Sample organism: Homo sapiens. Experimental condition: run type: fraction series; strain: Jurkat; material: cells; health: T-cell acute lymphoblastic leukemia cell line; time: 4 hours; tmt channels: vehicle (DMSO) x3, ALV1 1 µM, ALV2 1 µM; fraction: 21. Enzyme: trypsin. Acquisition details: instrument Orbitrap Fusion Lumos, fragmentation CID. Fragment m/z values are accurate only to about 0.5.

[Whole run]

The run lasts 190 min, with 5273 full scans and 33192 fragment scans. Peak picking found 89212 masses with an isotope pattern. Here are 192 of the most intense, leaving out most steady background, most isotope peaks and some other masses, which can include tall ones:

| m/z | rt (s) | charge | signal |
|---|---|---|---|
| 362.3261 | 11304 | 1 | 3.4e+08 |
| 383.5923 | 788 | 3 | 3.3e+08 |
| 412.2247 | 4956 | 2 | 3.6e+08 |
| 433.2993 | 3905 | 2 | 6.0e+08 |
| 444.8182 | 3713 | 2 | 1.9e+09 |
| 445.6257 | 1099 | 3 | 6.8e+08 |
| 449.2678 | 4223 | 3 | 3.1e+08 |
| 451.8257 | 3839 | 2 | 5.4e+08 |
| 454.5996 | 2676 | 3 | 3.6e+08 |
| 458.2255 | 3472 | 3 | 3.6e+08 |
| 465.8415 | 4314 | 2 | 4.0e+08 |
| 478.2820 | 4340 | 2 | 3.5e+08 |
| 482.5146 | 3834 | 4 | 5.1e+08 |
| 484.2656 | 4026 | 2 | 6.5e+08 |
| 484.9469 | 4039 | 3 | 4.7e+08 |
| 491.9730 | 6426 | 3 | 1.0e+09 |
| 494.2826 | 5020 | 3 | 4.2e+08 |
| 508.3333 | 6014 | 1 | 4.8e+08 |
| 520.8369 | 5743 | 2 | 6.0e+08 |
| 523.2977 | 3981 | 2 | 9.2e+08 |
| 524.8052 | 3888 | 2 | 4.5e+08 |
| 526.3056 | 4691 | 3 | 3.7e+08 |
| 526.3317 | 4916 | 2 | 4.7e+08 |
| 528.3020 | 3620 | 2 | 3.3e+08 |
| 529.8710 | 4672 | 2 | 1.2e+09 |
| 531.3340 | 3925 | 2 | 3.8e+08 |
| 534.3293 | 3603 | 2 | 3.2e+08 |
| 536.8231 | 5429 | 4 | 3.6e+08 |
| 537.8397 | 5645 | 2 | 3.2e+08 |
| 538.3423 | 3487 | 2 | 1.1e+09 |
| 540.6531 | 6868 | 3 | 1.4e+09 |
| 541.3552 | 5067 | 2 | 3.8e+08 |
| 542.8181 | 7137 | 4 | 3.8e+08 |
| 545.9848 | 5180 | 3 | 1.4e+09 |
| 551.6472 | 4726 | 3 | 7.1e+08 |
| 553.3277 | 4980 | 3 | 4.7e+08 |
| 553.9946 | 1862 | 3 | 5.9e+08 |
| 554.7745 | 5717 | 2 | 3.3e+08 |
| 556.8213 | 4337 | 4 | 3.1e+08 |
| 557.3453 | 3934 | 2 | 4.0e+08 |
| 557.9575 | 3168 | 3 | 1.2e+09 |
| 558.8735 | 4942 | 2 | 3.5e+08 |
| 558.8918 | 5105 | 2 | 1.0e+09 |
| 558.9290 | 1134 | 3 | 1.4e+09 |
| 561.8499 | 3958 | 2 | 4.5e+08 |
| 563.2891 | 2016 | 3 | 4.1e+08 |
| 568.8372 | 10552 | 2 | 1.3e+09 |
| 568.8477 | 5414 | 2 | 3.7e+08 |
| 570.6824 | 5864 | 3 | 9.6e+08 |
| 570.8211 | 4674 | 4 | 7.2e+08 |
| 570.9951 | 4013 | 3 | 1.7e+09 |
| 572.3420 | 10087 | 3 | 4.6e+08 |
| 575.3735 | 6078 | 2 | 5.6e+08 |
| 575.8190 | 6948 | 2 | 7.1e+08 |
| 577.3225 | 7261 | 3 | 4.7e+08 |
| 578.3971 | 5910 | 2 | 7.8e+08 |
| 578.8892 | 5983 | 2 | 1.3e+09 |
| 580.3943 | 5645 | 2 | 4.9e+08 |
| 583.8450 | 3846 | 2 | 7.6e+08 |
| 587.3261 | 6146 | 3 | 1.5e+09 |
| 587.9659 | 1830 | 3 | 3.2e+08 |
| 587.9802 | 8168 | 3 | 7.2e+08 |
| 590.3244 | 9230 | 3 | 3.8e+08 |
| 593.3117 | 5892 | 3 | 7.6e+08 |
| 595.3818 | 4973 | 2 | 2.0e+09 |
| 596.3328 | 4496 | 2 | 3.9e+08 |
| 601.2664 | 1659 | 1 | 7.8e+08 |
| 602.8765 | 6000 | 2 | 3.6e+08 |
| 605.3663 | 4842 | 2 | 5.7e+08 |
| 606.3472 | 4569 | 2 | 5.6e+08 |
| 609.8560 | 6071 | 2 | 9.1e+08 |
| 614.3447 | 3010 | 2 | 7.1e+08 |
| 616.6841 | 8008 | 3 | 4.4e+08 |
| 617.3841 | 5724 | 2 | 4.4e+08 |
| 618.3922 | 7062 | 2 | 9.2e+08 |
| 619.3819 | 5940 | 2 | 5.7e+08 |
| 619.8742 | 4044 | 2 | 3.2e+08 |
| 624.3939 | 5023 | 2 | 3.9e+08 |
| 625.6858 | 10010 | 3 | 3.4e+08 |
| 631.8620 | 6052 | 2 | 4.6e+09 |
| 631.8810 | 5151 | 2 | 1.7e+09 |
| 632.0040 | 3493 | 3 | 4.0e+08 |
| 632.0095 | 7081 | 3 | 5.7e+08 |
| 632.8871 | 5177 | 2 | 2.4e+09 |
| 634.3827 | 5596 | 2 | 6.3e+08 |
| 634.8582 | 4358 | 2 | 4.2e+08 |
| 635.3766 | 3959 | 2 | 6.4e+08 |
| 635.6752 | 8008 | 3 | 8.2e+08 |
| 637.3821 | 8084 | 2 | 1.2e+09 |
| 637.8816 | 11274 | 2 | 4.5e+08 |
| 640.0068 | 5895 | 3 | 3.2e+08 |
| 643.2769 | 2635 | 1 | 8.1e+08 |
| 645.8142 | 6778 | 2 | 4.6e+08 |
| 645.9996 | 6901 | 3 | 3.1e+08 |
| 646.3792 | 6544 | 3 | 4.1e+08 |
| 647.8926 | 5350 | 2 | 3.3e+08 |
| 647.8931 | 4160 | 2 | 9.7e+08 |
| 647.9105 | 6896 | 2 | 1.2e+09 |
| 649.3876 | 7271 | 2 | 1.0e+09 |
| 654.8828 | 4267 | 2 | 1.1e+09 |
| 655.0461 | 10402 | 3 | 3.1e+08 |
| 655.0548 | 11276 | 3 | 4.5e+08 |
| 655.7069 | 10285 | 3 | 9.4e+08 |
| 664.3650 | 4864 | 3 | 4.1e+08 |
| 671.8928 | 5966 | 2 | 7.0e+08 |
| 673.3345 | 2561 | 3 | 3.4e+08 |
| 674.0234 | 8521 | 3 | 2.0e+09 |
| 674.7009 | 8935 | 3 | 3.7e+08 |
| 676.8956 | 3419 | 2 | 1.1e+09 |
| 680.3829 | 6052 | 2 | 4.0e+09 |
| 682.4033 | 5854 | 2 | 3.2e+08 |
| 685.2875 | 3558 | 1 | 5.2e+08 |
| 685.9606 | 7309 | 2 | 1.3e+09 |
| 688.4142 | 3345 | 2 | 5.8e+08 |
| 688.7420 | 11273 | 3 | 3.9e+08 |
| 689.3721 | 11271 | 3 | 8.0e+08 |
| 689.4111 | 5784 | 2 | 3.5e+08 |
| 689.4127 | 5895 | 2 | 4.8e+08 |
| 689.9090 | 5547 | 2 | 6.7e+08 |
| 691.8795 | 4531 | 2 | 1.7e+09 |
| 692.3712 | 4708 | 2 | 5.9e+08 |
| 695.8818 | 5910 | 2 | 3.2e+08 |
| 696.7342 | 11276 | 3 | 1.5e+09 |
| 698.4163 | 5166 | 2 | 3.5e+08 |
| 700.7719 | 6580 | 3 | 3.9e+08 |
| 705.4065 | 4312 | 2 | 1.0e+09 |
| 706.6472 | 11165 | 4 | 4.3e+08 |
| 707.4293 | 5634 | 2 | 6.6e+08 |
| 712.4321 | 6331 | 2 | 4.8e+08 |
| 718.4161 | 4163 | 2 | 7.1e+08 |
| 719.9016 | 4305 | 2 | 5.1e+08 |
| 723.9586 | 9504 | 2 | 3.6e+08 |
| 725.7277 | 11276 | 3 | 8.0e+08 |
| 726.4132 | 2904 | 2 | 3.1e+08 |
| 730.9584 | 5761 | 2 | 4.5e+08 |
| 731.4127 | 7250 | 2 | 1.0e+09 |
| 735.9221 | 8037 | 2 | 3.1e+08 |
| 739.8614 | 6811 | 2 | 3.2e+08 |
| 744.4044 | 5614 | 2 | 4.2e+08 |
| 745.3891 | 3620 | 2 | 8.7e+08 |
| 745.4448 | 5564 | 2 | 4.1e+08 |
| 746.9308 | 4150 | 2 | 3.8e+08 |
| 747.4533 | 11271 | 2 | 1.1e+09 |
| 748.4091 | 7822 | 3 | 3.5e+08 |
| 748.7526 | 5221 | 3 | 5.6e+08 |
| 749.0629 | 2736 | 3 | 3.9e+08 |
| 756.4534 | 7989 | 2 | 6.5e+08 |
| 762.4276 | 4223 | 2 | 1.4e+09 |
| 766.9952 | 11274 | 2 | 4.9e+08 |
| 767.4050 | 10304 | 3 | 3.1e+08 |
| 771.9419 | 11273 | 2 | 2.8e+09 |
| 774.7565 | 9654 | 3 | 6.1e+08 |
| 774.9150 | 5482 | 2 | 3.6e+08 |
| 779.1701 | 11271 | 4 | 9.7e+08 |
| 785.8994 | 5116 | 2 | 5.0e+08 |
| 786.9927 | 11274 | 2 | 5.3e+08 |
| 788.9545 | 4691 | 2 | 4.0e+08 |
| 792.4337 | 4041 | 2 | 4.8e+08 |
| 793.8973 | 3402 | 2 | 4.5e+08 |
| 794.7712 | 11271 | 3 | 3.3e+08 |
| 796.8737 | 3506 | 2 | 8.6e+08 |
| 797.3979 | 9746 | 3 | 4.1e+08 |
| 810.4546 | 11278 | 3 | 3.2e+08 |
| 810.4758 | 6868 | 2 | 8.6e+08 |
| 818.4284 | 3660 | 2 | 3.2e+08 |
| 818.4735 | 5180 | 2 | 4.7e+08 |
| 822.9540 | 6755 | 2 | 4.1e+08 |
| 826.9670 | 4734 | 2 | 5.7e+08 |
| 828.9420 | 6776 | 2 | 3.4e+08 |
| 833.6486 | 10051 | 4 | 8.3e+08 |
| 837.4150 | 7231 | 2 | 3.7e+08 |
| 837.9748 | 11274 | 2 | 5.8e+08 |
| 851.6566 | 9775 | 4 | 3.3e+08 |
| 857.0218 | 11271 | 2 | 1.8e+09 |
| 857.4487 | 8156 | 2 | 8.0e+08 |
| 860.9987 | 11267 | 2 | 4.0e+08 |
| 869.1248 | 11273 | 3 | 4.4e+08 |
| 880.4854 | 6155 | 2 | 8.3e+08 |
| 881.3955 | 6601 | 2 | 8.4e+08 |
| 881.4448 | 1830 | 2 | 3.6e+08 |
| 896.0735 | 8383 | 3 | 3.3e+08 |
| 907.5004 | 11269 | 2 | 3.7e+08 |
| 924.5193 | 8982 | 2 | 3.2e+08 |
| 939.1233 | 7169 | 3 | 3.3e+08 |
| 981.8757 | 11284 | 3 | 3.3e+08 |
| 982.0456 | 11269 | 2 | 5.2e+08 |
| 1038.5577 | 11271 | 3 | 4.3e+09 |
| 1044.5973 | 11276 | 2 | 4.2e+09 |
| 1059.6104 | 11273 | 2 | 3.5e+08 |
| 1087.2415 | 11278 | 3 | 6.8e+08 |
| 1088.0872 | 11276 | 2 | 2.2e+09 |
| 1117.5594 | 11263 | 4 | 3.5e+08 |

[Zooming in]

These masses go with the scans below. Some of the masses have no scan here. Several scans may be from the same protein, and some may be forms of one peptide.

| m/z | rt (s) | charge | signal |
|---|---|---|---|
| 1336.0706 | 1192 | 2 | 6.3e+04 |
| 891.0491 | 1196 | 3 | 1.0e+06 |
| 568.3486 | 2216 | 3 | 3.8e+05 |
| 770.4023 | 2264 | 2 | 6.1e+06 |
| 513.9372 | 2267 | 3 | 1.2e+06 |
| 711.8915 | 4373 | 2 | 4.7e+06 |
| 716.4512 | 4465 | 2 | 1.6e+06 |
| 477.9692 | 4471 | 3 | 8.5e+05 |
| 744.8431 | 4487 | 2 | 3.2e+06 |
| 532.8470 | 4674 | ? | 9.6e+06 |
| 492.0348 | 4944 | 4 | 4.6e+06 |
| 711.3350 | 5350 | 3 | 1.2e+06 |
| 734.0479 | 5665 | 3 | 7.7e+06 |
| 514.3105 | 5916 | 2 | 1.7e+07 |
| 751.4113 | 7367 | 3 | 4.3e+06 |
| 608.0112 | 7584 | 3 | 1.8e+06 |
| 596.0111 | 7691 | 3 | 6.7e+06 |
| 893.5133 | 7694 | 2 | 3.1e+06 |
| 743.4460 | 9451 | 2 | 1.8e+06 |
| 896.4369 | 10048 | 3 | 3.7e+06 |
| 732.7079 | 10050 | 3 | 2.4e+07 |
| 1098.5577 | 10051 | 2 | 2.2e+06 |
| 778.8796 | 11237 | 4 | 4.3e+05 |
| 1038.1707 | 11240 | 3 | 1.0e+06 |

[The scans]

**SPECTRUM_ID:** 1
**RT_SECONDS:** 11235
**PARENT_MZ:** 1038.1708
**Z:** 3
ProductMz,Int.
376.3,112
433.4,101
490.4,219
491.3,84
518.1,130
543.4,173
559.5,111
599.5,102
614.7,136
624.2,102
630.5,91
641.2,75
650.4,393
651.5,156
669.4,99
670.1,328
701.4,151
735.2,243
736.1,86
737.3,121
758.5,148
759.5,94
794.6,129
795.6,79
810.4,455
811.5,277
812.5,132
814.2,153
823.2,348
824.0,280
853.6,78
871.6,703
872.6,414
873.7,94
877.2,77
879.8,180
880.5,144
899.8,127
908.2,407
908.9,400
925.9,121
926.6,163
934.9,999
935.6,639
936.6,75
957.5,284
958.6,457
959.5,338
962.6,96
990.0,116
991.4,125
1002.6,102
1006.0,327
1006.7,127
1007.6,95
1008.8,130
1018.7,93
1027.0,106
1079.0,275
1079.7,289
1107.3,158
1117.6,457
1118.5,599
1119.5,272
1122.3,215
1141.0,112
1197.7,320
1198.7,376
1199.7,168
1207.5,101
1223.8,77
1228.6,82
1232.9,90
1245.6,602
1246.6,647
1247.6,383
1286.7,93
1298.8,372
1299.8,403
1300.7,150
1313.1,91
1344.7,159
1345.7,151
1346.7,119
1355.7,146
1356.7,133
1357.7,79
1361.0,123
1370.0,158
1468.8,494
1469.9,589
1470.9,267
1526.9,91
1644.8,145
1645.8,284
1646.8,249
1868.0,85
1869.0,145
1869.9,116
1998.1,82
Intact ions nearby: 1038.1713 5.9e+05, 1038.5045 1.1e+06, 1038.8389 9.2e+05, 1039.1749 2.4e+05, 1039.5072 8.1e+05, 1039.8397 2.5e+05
Peaks accounted for:
ion	m/z
y1	376.3
y2	433.4
y3	490.4
y3 isotope	491.3
b3	543.4
y7++	559.5
b4	630.5
y4	650.4
y4 isotope	651.5
b5	701.4
b12++	735.2
b6	758.5
b6 isotope	759.5
y11++	794.6
y5	810.4
y5 isotope	811.5
y12++	823.2
b7-H2O	853.6
b7	871.6
b7 isotope	872.6
y13++	879.8
y14++	908.2
b16++	934.9
y6	957.5
y15++	958.6
y7	1117.6
b9	1197.7
y8-NH3	1228.6
y8	1245.6
b10	1298.8
y9	1344.7
y9 isotope	1345.7
b11	1355.7
b11 isotope	1356.7
b12	1468.8
y12	1644.8
b16	1868.0
Match: [TMT6plex]-ELASAGLYYTGIGDQVQC[Carbamidomethyl]FC[Carbamidomethyl]C[Carbamidomethyl]GGK[TMT6plex] [confident]

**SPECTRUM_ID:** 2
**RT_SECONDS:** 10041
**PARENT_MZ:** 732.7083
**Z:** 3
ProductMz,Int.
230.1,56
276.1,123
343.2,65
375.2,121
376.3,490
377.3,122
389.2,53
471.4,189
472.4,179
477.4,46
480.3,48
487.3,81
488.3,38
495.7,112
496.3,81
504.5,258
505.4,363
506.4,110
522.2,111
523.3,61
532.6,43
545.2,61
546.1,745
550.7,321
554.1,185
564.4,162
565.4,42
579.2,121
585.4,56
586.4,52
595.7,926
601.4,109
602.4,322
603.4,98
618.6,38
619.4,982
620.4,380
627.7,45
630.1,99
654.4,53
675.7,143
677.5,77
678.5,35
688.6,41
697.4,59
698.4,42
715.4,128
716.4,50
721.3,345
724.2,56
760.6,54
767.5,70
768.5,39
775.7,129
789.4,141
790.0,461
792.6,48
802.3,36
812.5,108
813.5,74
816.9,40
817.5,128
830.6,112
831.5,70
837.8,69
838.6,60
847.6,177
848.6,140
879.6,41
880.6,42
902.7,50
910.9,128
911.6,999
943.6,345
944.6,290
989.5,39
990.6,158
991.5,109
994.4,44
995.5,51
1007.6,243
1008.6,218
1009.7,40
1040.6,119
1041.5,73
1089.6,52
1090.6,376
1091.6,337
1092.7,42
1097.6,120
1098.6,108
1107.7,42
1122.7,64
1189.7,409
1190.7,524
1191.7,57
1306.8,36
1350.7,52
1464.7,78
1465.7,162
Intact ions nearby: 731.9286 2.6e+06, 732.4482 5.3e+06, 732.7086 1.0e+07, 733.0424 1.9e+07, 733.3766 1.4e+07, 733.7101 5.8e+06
Peaks accounted for:
ion	m/z
b1	343.2
y1	376.3
y1 isotope	377.3
b2	471.4
y2-H2O	487.3
y6++	504.5
y2	505.4
y2 isotope	506.4
b7++	546.1
y7++	554.1
b8++	595.7
y3-H2O	601.4
y3-NH3	602.4
y3-NH3 isotope	603.4
y3	619.4
y3 isotope	620.4
b9++	675.7
b4	697.4
y4-NH3	715.4
y4-NH3 isotope	716.4
b11++	789.4
b5	812.5
y5-NH3	830.6
y5-NH3 isotope	831.5
y5	847.6
b13++	910.9
b6	943.6
y6-H2O	989.5
y6-NH3	990.6
y6-NH3 isotope	991.5
y6	1007.6
b7	1090.6
b8	1189.7
b10	1464.7
Match: [TMT6plex]-IQPEDMFVC[Carbamidomethyl]DINEK[TMT6plex] [confident]

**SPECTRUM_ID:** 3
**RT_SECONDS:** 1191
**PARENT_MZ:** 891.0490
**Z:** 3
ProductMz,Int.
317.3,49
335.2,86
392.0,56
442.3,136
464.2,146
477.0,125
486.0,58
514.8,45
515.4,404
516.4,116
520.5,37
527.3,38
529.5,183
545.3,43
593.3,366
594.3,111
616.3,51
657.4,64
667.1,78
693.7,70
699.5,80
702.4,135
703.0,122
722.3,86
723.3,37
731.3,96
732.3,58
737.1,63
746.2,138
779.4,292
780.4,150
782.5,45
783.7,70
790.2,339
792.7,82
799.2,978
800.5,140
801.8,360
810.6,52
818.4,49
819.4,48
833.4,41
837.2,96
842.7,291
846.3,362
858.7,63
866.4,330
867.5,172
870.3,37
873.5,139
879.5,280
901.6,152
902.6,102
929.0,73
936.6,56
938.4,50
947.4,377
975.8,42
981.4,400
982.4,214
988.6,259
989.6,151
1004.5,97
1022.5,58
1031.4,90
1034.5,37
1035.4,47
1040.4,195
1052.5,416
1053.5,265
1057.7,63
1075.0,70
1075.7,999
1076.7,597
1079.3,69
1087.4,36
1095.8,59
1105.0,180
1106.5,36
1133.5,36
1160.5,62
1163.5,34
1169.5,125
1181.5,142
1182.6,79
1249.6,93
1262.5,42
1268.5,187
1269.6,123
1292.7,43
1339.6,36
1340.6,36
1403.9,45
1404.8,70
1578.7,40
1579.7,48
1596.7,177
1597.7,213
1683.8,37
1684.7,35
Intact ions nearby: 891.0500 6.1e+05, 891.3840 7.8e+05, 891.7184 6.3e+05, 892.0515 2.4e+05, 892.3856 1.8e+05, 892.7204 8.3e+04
Peaks accounted for:
ion	m/z
b1	317.3
y2	335.2
y3	464.2
b3	515.4
b3 isotope	516.4
y4	593.3
y4 isotope	594.3
b11++	667.1
b5	699.5
b12++	702.4
y5	722.3
y5 isotope	723.3
b13++	746.2
y6	779.4
y6 isotope	780.4
b6-H2O	782.5
y14++	799.2
b6	800.5
b14-H2O++	801.8
b14++	810.6
y15-H2O++	833.4
b15-H2O++	837.2
y15++	842.7
b15++	846.3
y7	866.4
y7 isotope	867.5
a7	873.5
b7	901.6
b7 isotope	902.6
y17++	936.6
b17++	947.4
b18++	975.8
y8	981.4
y8 isotope	982.4
b8	988.6
b8 isotope	989.6
y9-H2O	1034.5
y9-NH3	1035.4
b19++	1040.4
y9	1052.5
y9 isotope	1053.5
b9-H2O	1057.7
b9	1075.7
b9 isotope	1076.7
y10-H2O	1163.5
y10	1181.5
y10 isotope	1182.6
y11	1268.5
y11 isotope	1269.6
y12	1339.6
y12 isotope	1340.6
b12	1403.9
y14-H2O	1578.7
y14	1596.7
y14 isotope	1597.7
y15	1683.8
y15 isotope	1684.7
Match: [TMT6plex]-SPTPSTTSSPC[Carbamidomethyl]ASEADSGEEEC[Carbamidomethyl]R [confident]

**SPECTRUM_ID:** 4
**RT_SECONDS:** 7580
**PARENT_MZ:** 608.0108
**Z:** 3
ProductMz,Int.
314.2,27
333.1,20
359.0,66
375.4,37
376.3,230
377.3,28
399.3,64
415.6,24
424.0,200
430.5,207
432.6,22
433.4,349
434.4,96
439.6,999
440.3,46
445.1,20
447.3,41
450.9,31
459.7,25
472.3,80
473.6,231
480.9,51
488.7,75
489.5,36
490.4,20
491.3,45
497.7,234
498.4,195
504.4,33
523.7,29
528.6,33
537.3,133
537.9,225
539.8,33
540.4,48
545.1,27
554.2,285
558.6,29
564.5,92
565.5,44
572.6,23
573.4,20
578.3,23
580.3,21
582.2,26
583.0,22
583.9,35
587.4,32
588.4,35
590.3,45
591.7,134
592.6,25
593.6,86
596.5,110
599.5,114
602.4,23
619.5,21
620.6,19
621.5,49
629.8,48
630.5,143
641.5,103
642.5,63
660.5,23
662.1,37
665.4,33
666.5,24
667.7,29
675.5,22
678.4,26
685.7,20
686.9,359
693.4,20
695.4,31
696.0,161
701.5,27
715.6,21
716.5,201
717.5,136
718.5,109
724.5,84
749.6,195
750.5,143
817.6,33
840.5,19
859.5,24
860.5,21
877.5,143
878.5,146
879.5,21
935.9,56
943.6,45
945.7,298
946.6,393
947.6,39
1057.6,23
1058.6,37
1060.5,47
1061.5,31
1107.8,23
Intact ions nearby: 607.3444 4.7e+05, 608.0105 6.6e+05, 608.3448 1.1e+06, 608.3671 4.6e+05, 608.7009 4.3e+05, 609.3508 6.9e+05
Peaks accounted for:
ion	m/z
y1	376.3
y1 isotope	377.3
b6++	424.0
y6-H2O++	430.5
y2	433.4
y2 isotope	434.4
y6++	439.6
b7++	473.6
y8++	537.3
y3	564.5
y3 isotope	565.5
y4	665.4
b4	678.4
b5	749.6
y6	877.5
b7	945.7
Match: [TMT6plex]-YVSVAPVPDTMGK[TMT6plex] [confident]

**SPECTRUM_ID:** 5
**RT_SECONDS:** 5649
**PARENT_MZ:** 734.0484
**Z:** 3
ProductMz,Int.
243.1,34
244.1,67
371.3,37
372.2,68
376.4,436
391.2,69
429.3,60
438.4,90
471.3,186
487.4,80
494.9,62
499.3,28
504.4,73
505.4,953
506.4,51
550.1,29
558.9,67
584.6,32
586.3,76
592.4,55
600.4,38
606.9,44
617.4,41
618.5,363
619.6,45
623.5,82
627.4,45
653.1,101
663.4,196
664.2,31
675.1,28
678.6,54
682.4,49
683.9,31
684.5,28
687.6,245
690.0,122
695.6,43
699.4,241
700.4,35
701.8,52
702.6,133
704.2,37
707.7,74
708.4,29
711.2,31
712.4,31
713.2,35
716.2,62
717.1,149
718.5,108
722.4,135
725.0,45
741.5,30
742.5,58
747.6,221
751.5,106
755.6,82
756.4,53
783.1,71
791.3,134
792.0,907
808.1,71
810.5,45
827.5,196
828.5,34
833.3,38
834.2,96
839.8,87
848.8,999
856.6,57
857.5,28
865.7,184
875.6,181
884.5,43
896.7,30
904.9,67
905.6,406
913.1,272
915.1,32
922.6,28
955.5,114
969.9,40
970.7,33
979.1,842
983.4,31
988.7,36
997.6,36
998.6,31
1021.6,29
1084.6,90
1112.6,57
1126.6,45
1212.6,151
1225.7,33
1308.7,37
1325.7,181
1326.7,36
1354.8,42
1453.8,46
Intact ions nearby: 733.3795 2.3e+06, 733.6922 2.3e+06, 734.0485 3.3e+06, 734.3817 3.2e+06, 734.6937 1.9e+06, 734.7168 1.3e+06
Peaks accounted for:
ion	m/z
b2	243.1
b3	372.2
y1	376.4
y5++	438.4
b4	471.3
y2-H2O	487.4
y2	505.4
y2 isotope	506.4
y7++	558.9
b5	586.3
y3-H2O	600.4
b10++	606.9
y3	618.5
y3 isotope	619.6
y8++	623.5
b11++	663.4
y9++	687.6
b6	699.4
b6 isotope	700.4
b12-H2O++	718.5
y4	747.6
y10++	751.5
b13++	792.0
y11++	808.1
b7-NH3	810.5
b7	827.5
b7 isotope	828.5
b14-H2O++	839.8
b14++	848.8
y12++	865.7
y5	875.6
b15++	913.1
y13++	915.1
b8	955.5
y14++	979.1
y6	988.7
b9	1084.6
b10	1212.6
b11-NH3	1308.7
b11	1325.7
b11 isotope	1326.7
b12	1453.8
Match: NQEVDLQQEQIQELEK[TMT6plex] [confident]

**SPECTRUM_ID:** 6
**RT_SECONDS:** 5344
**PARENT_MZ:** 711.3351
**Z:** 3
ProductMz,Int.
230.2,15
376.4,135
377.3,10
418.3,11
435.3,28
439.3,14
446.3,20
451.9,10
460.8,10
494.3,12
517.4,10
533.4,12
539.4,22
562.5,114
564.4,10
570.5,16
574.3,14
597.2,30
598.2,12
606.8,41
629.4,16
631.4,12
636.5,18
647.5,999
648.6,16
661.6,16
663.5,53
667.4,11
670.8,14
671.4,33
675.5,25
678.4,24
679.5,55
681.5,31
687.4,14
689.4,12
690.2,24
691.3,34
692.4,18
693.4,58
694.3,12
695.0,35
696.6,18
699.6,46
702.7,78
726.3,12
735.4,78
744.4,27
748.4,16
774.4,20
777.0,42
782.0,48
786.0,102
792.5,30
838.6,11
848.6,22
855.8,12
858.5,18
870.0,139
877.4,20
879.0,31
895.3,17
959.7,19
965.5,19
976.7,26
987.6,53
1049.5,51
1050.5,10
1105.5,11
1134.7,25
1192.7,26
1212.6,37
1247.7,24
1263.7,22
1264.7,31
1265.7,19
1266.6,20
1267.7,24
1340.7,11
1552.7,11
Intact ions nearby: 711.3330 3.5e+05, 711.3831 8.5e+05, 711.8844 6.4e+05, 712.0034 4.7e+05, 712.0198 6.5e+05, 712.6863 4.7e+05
Peaks accounted for:
ion	m/z
y1	376.4
y1 isotope	377.3
y2	562.5
b8++	606.8
y3	663.5
b10++	735.4
b11-H2O++	777.0
b11++	786.0
y4	792.5
b12-H2O++	870.0
b7	1049.5
b7 isotope	1050.5
b8	1212.6
Match: [TMT6plex]-EEEMEGDYQETWK[TMT6plex] [probable]

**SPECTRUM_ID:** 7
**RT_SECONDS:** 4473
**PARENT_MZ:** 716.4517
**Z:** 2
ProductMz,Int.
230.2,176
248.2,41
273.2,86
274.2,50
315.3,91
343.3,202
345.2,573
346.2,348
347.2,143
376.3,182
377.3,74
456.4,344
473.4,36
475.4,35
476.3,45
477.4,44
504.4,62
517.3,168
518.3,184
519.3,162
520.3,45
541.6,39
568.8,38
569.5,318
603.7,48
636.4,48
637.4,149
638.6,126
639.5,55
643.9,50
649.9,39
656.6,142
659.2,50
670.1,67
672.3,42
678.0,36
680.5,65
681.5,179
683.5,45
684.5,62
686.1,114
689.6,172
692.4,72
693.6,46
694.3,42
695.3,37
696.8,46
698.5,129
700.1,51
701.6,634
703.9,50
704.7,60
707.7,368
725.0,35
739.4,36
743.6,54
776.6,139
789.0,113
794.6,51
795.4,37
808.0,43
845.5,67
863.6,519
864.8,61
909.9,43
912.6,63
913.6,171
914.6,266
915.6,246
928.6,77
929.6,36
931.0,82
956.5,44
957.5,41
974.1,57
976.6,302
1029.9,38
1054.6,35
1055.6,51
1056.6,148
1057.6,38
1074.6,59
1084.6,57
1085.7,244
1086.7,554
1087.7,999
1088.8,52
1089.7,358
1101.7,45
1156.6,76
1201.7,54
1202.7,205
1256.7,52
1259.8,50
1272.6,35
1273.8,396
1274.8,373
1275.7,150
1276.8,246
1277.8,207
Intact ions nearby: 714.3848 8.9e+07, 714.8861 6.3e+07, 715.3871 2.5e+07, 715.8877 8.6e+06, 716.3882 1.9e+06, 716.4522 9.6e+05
Peaks accounted for:
ion	m/z
a1	315.3
b1	343.3
y4++	345.2
y1	376.3
b2	456.4
y2	504.4
a3	541.6
b3	569.5
b4	656.6
y4	689.6
prec-H2O++	707.7
b5	743.6
y5	776.6
y6-H2O	845.5
y6	863.6
b7	928.6
b7 isotope	929.6
y7	976.6
b8	1056.6
b8 isotope	1057.6
y8	1089.7
Match: [TMT6plex]-ILISSGQQK[TMT6plex] [confident]

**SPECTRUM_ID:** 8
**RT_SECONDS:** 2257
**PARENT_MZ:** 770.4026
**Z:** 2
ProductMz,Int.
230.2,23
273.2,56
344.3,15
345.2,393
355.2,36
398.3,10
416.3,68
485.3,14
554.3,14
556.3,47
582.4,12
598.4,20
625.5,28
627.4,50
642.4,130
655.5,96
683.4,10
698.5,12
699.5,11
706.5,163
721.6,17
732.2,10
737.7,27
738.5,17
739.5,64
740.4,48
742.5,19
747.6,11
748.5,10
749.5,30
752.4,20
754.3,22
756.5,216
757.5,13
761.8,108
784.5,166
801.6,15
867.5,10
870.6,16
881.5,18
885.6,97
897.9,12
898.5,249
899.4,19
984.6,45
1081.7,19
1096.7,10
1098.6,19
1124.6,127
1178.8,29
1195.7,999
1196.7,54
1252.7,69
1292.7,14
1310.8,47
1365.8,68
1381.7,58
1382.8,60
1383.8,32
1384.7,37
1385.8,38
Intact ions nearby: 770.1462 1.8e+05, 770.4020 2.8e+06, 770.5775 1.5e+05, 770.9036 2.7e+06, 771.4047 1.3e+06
Peaks accounted for:
ion	m/z
b1	345.2
y3	416.3
b3	556.3
y5-NH3	625.5
a4	627.4
y5	642.4
b4	655.5
y6-NH3	739.5
y6	756.5
y6 isotope	757.5
prec-H2O++	761.8
b5	784.5
y7	885.6
b6	898.5
b6 isotope	899.4
y8	984.6
b8	1124.6
y10-NH3	1178.8
y10	1195.7
y10 isotope	1196.7
b9	1252.7
b10	1365.8
Match: [TMT6plex]-DPNVENPEQIR [confident]

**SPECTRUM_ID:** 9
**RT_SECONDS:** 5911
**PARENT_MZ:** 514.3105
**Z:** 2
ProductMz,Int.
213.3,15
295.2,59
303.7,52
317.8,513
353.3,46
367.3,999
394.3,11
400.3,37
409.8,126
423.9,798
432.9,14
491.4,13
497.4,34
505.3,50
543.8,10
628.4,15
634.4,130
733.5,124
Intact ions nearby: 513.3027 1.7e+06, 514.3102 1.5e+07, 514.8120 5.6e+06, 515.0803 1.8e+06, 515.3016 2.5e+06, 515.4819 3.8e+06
Peaks accounted for:
ion	m/z
y2	295.2
b4++	317.8
b5++	367.3
y3	394.3
b2	400.3
b6++	423.9
b3	497.4
prec-H2O++	505.3
b4	634.4
b5	733.5
Match: [TMT6plex]-GLPHVIY [confident]

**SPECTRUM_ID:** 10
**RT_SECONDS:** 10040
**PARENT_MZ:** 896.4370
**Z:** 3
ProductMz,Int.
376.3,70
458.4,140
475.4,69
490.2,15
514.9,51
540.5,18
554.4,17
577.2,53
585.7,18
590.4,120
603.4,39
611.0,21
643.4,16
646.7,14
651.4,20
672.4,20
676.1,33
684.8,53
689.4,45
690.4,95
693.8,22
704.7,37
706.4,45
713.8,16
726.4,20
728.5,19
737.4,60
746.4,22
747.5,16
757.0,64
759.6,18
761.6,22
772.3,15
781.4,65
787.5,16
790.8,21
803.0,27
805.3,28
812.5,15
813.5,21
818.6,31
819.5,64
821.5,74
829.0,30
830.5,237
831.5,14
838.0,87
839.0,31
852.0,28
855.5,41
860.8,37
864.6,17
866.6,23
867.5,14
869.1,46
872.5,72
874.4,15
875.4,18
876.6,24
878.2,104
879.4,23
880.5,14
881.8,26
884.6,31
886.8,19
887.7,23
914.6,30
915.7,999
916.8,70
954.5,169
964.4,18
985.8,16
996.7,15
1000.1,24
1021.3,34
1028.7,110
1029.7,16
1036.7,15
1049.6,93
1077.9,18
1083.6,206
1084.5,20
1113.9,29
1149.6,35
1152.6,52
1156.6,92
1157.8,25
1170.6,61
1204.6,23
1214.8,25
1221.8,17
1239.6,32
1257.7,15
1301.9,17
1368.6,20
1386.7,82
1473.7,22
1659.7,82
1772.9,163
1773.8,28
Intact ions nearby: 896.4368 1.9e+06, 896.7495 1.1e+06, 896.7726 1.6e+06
Peaks accounted for:
ion	m/z
y1	376.3
y2-NH3 or y6++	458.4
y2	475.4
y7++	514.9
y3	590.4
y10++	651.4
b10-H2O++	684.8
y4	689.4
b4	726.4
b11++	737.4
b12-H2O++	757.0
b13-H3PO4++	781.4
y13++	803.0
y5	818.6
b13-H2O++	821.5
b13++	830.5
b14-H3PO4++	838.0
b5	855.5
b14-H2O++	878.2
y6	915.7
y6 isotope	916.8
b6	954.5
b16++	1000.1
y7	1028.7
y7 isotope	1029.7
b17++	1049.6
b7	1083.6
b7 isotope	1084.5
b8-H2O	1152.6
b19++	1156.6
b8	1170.6
y9	1214.8
b9-H2O	1239.6
b10-H2O	1368.6
b10	1386.7
b11	1473.7
b13	1659.7
b14	1772.9
b14 isotope	1773.8
Match: [TMT6plex]-SLS[Phospho]EEVESSESGELPEVDVK[TMT6plex] [likely] or [TMT6plex]-S[Phospho]LSEEVESSESGELPEVDVK[TMT6plex] [unlikely]
The site of the modification is ambiguous.

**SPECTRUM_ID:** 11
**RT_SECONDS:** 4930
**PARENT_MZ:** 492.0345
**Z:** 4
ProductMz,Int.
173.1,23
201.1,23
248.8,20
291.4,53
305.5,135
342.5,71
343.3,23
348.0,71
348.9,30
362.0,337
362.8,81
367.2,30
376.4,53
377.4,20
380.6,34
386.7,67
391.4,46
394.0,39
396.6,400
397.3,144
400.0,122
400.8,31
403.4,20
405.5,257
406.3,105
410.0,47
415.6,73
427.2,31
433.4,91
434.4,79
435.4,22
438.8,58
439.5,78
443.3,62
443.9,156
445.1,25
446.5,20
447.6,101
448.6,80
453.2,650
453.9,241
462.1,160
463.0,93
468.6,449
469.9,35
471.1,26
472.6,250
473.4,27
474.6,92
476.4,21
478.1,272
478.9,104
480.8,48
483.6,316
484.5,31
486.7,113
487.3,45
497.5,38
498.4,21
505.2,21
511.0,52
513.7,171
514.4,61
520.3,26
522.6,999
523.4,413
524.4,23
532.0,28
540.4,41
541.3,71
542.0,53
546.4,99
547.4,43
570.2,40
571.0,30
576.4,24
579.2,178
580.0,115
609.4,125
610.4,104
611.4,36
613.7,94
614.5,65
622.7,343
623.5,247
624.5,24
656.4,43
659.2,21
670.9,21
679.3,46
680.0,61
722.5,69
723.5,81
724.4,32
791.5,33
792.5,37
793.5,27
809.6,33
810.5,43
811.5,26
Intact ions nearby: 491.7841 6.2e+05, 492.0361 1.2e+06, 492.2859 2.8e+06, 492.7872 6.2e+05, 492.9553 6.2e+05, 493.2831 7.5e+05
Peaks accounted for:
ion	m/z
b3++	305.5
b4++	362.0
b1	367.2
y1	376.4
y5++	400.0
b5++	405.5
y2	433.4
y11+++	453.2
b6++	462.1
y7++	486.7
y8++	522.6
y3	546.4
y3 isotope	547.4
y9++	579.2
b3	609.4
y10++	622.7
b4	722.5
b5	809.6
Match: [TMT6plex]-HELLSLASSN[Deamidated]HLGK[TMT6plex] [probable]

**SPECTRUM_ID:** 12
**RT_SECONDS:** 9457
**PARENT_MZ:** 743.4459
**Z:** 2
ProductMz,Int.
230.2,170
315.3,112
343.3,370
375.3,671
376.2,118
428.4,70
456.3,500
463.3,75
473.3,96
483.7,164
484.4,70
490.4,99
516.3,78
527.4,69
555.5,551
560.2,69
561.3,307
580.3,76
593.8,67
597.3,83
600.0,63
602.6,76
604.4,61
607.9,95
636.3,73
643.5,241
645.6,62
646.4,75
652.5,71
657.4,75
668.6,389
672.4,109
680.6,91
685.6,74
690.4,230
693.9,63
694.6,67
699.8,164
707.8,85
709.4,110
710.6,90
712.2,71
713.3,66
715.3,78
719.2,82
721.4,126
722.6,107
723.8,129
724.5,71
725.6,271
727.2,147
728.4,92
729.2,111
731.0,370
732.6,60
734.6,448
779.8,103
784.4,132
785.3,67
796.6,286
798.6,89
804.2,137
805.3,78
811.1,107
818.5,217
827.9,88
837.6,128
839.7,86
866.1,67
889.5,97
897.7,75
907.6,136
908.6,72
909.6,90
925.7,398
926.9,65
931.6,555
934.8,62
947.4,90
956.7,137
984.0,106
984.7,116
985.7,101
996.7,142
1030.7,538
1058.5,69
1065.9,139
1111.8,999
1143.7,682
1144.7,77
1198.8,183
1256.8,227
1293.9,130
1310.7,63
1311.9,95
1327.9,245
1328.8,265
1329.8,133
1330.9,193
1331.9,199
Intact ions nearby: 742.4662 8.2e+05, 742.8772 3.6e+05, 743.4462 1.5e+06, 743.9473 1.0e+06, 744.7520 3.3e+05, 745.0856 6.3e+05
Peaks accounted for:
ion	m/z
a1	315.3
b1	343.3
y3	375.3
y3 isotope	376.2
a2	428.4
b2	456.3
y4-NH3	473.3
y4	490.4
a3	527.4
b3	555.5
y5	561.3
b4	668.6
y6-H2O	672.4
y6	690.4
prec-H2O++	734.6
b5	796.6
y7	818.5
a6	897.7
b6-H2O	907.6
b6	925.7
y8	931.6
b7	996.7
y9	1030.7
b8	1111.8
y10	1143.7
y10 isotope	1144.7
b9	1198.8
b10-H2O	1293.9
b10	1311.9
Match: [TMT6plex]-LLVLQEADSIR [confident]

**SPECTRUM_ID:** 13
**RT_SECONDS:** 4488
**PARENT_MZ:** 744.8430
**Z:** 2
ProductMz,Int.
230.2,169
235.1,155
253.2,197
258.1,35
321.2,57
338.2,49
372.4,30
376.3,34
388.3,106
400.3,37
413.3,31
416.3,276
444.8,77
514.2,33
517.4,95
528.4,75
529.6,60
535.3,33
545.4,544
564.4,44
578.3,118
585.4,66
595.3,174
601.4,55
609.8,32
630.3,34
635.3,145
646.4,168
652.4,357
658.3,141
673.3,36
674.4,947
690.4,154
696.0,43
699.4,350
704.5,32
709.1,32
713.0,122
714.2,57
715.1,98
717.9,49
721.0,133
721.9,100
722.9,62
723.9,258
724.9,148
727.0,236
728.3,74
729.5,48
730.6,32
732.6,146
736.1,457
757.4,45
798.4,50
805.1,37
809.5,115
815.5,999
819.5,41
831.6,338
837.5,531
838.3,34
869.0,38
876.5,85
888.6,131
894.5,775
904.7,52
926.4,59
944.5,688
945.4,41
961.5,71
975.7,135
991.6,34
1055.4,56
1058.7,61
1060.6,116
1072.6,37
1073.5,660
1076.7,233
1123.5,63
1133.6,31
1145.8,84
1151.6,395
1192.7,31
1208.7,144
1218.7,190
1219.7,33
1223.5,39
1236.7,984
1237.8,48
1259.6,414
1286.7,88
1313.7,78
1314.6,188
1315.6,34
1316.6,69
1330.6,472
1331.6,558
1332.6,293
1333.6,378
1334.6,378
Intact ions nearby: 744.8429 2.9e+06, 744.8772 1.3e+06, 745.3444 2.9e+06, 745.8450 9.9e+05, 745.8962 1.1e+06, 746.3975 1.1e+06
Peaks accounted for:
ion	m/z
y2-NH3	321.2
y2	338.2
a1	388.3
b1	416.3
a2	517.4
b2	545.4
y4-NH3	578.3
y4	595.3
y5-NH3	635.3
a3	646.4
y5	652.4
b3	674.4
prec-H2O++	736.1
y6-NH3	798.4
a4	809.5
y6	815.5
b4-H2O	819.5
b4	837.5
b4 isotope	838.3
b5-H2O	876.5
b5	894.5
y7-H2O	926.4
y7	944.5
y7 isotope	945.4
b6	991.6
y8-H2O	1055.4
y8	1073.5
a7	1123.5
b7-H2O	1133.6
b7	1151.6
a8	1286.7
b8	1314.6
b8 isotope	1315.6
Match: [TMT6plex]-WEEYGPC[Carbamidomethyl]YR [confident]

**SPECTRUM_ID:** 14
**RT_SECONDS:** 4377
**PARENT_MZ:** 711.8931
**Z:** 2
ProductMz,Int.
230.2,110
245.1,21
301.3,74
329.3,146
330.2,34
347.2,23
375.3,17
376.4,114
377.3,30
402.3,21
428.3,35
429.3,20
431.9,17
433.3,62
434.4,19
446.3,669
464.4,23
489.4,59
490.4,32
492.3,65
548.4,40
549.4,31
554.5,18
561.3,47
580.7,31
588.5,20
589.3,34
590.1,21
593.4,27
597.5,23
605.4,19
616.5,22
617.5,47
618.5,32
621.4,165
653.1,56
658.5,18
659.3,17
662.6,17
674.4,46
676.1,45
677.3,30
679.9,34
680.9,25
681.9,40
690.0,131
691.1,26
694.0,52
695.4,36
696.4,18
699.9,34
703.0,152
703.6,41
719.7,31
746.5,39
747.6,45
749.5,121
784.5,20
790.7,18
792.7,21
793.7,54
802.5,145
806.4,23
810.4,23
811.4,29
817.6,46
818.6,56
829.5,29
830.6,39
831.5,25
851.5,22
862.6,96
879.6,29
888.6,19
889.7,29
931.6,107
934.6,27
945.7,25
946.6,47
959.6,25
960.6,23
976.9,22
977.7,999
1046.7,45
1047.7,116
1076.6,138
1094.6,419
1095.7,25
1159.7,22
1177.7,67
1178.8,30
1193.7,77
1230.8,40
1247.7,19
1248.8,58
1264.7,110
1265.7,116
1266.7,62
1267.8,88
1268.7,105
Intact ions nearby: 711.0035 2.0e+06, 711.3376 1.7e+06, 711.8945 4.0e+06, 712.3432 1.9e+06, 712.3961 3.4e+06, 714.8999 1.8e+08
Peaks accounted for:
ion	m/z
a1	301.3
b1	329.3
y3	347.2
y4-H2O	428.3
y4	446.3
a2	464.4
b2	492.3
y5	561.3
a3	593.4
b3	621.4
y6	674.4
prec-H2O++	703.0
b4	749.5
y7-H2O	784.5
y7	802.5
b5	862.6
y8	931.6
b6-H2O	959.6
b6	977.7
b7	1076.6
y9	1094.6
y9 isotope	1095.7
b8-H2O	1159.7
b8	1177.7
b8 isotope	1178.8
b9-H2O	1230.8
b9	1248.8
Match: [TMT6plex]-VYEQLDVTAR [confident]

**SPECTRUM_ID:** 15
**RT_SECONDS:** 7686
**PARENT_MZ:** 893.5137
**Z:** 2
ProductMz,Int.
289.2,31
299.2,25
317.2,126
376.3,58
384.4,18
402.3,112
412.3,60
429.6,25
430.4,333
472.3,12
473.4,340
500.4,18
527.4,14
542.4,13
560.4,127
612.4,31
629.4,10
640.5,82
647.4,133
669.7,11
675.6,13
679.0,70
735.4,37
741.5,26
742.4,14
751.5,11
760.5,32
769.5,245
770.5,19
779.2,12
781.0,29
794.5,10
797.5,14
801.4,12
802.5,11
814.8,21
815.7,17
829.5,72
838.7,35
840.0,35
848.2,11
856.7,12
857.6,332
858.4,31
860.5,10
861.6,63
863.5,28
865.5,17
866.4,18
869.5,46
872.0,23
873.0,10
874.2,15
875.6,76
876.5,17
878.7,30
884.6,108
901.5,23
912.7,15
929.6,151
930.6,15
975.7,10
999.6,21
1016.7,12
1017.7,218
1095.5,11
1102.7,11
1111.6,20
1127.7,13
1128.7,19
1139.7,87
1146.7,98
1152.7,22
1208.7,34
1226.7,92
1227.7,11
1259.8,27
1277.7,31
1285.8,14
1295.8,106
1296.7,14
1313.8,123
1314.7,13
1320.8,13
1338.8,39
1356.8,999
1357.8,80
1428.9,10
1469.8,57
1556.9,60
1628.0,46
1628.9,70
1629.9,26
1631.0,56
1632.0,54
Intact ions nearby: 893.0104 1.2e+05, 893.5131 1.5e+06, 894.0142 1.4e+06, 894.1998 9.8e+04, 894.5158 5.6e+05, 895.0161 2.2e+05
Peaks accounted for:
ion	m/z
a1	289.2
b1	317.2
y1	376.3
a2	402.3
b2-H2O	412.3
b2	430.4
y2	473.4
y3	560.4
a4	612.4
b4	640.5
y4	647.4
y10++	679.0
y11++	735.4
a5	741.5
y5	760.5
b5	769.5
b5 isotope	770.5
y6	857.6
y6 isotope	858.4
prec-H2O++	884.6
a6	901.5
b6	929.6
b6 isotope	930.6
y7-H2O	999.6
y7	1017.7
a8	1111.6
b8	1139.7
y8	1146.7
b9-H2O	1208.7
b9	1226.7
b9 isotope	1227.7
y9	1259.8
b10-H2O	1295.8
b10-H2O isotope	1296.7
b10	1313.8
b10 isotope	1314.7
y10-H2O	1338.8
y10	1356.8
y10 isotope	1357.8
y11	1469.8
Match: [TMT6plex]-SIPLEC[Carbamidomethyl]PLSSPK[TMT6plex] [confident]

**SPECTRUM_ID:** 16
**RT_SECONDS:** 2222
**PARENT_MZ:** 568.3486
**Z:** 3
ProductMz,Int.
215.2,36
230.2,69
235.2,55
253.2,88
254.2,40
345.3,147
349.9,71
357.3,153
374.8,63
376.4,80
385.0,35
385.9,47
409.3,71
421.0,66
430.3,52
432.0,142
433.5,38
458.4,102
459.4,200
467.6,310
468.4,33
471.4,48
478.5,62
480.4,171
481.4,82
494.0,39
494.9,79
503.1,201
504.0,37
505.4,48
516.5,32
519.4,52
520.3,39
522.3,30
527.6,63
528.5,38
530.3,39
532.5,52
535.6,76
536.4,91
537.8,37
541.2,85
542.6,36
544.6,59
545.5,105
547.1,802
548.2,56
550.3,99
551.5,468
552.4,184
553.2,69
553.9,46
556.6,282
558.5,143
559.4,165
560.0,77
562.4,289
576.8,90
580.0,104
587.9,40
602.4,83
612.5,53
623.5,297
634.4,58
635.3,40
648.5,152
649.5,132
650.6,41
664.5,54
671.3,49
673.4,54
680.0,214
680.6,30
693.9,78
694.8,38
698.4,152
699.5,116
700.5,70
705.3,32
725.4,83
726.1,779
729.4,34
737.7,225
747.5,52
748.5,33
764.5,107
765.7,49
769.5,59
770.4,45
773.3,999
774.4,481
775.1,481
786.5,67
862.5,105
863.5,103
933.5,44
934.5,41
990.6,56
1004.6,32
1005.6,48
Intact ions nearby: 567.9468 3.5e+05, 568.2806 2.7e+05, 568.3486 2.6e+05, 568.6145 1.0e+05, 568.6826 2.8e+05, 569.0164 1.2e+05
Peaks accounted for:
ion	m/z
b1	345.3
y1	376.4
a2	430.3
b2	458.4
y4++	459.4
y5++	503.1
b3	545.5
y6++	551.5
prec-H2O+++	562.4
y7++	580.0
b4	602.4
y8++	623.5
y9++	680.0
b6	786.5
y5	1004.6
Match: [TMT6plex]-DISGPSPSK[TMT6plex]K[TMT6plex] [confident]

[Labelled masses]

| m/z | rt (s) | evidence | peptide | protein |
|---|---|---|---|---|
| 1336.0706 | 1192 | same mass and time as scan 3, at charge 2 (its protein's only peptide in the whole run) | [TMT6plex]-SPTPSTTSSPC[Carbamidomethyl]ASEADSGEEEC[Carbamidomethyl]R | SSH2 (rests on one peptide) |
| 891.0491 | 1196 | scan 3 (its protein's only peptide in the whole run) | [TMT6plex]-SPTPSTTSSPC[Carbamidomethyl]ASEADSGEEEC[Carbamidomethyl]R | SSH2 (rests on one peptide) |
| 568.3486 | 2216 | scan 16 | [TMT6plex]-DISGPSPSK[TMT6plex]K[TMT6plex] | APIP |
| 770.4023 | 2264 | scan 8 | [TMT6plex]-DPNVENPEQIR | SMG6 |
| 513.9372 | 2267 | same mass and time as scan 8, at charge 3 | [TMT6plex]-DPNVENPEQIR | SMG6 |
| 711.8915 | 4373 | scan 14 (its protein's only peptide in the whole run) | [TMT6plex]-VYEQLDVTAR | CDR2 (rests on one peptide) |
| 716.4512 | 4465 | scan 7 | [TMT6plex]-ILISSGQQK[TMT6plex] | AKAP11 |
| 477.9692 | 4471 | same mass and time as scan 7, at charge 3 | [TMT6plex]-ILISSGQQK[TMT6plex] | AKAP11 |
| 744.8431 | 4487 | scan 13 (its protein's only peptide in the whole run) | [TMT6plex]-WEEYGPC[Carbamidomethyl]YR | CCSAP (rests on one peptide) |
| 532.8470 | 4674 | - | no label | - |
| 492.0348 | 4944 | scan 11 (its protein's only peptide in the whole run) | [TMT6plex]-HELLSLASSN[Deamidated]HLGK[TMT6plex] | EIF3H (rests on one peptide) |
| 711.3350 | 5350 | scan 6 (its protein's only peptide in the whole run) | [TMT6plex]-EEEMEGDYQETWK[TMT6plex] | ELOA (rests on one peptide) |
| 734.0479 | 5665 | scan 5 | NQEVDLQQEQIQELEK[TMT6plex] | CEP250 |
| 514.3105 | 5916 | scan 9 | [TMT6plex]-GLPHVIY | SMAD2 (or a close relative) |
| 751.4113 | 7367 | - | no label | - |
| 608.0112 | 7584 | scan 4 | [TMT6plex]-YVSVAPVPDTMGK[TMT6plex] | SMG6 |
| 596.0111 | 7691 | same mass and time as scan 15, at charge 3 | [TMT6plex]-SIPLEC[Carbamidomethyl]PLSSPK[TMT6plex] | AKAP1 |
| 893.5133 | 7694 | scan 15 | [TMT6plex]-SIPLEC[Carbamidomethyl]PLSSPK[TMT6plex] | AKAP1 |
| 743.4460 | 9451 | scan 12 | [TMT6plex]-LLVLQEADSIR | CEP250 |
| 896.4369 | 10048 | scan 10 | [TMT6plex]-SLS[Phospho]EEVESSESGELPEVDVK[TMT6plex] (site uncertain) | AKAP11 |
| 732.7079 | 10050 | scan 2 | [TMT6plex]-IQPEDMFVC[Carbamidomethyl]DINEK[TMT6plex] | APIP |
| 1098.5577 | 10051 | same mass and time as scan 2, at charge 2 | [TMT6plex]-IQPEDMFVC[Carbamidomethyl]DINEK[TMT6plex] | APIP |
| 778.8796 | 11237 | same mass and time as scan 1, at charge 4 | [TMT6plex]-ELASAGLYYTGIGDQVQC[Carbamidomethyl]FC[Carbamidomethyl]C[Carbamidomethyl]GGK[TMT6plex] | XIAP |
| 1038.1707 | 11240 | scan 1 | [TMT6plex]-ELASAGLYYTGIGDQVQC[Carbamidomethyl]FC[Carbamidomethyl]C[Carbamidomethyl]GGK[TMT6plex] | XIAP |

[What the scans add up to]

- Scans 2 and 16: 2 peptides of Methylthioribulose-1-phosphate dehydratase (APIP, Q96GX9). These scans cover residues 68-91 of its 242 residues.
- Scans 4 and 8: 2 peptides of Telomerase-binding protein EST1A (SMG6, Q86US8). These scans cover residues 661-671 and 1153-1165 of its 1419 residues.
- Scans 5 and 12: 2 peptides of Centrosome-associated protein CEP250 (CEP250, Q9BV73). These scans cover residues 1068-1078 and 1469-1484 of its 2442 residues.
- Scans 7 and 10: 2 peptides of A-kinase anchor protein 11 (AKAP11, Q9UKA4). These scans cover residues 235-243 and 1169-1188 of its 1901 residues.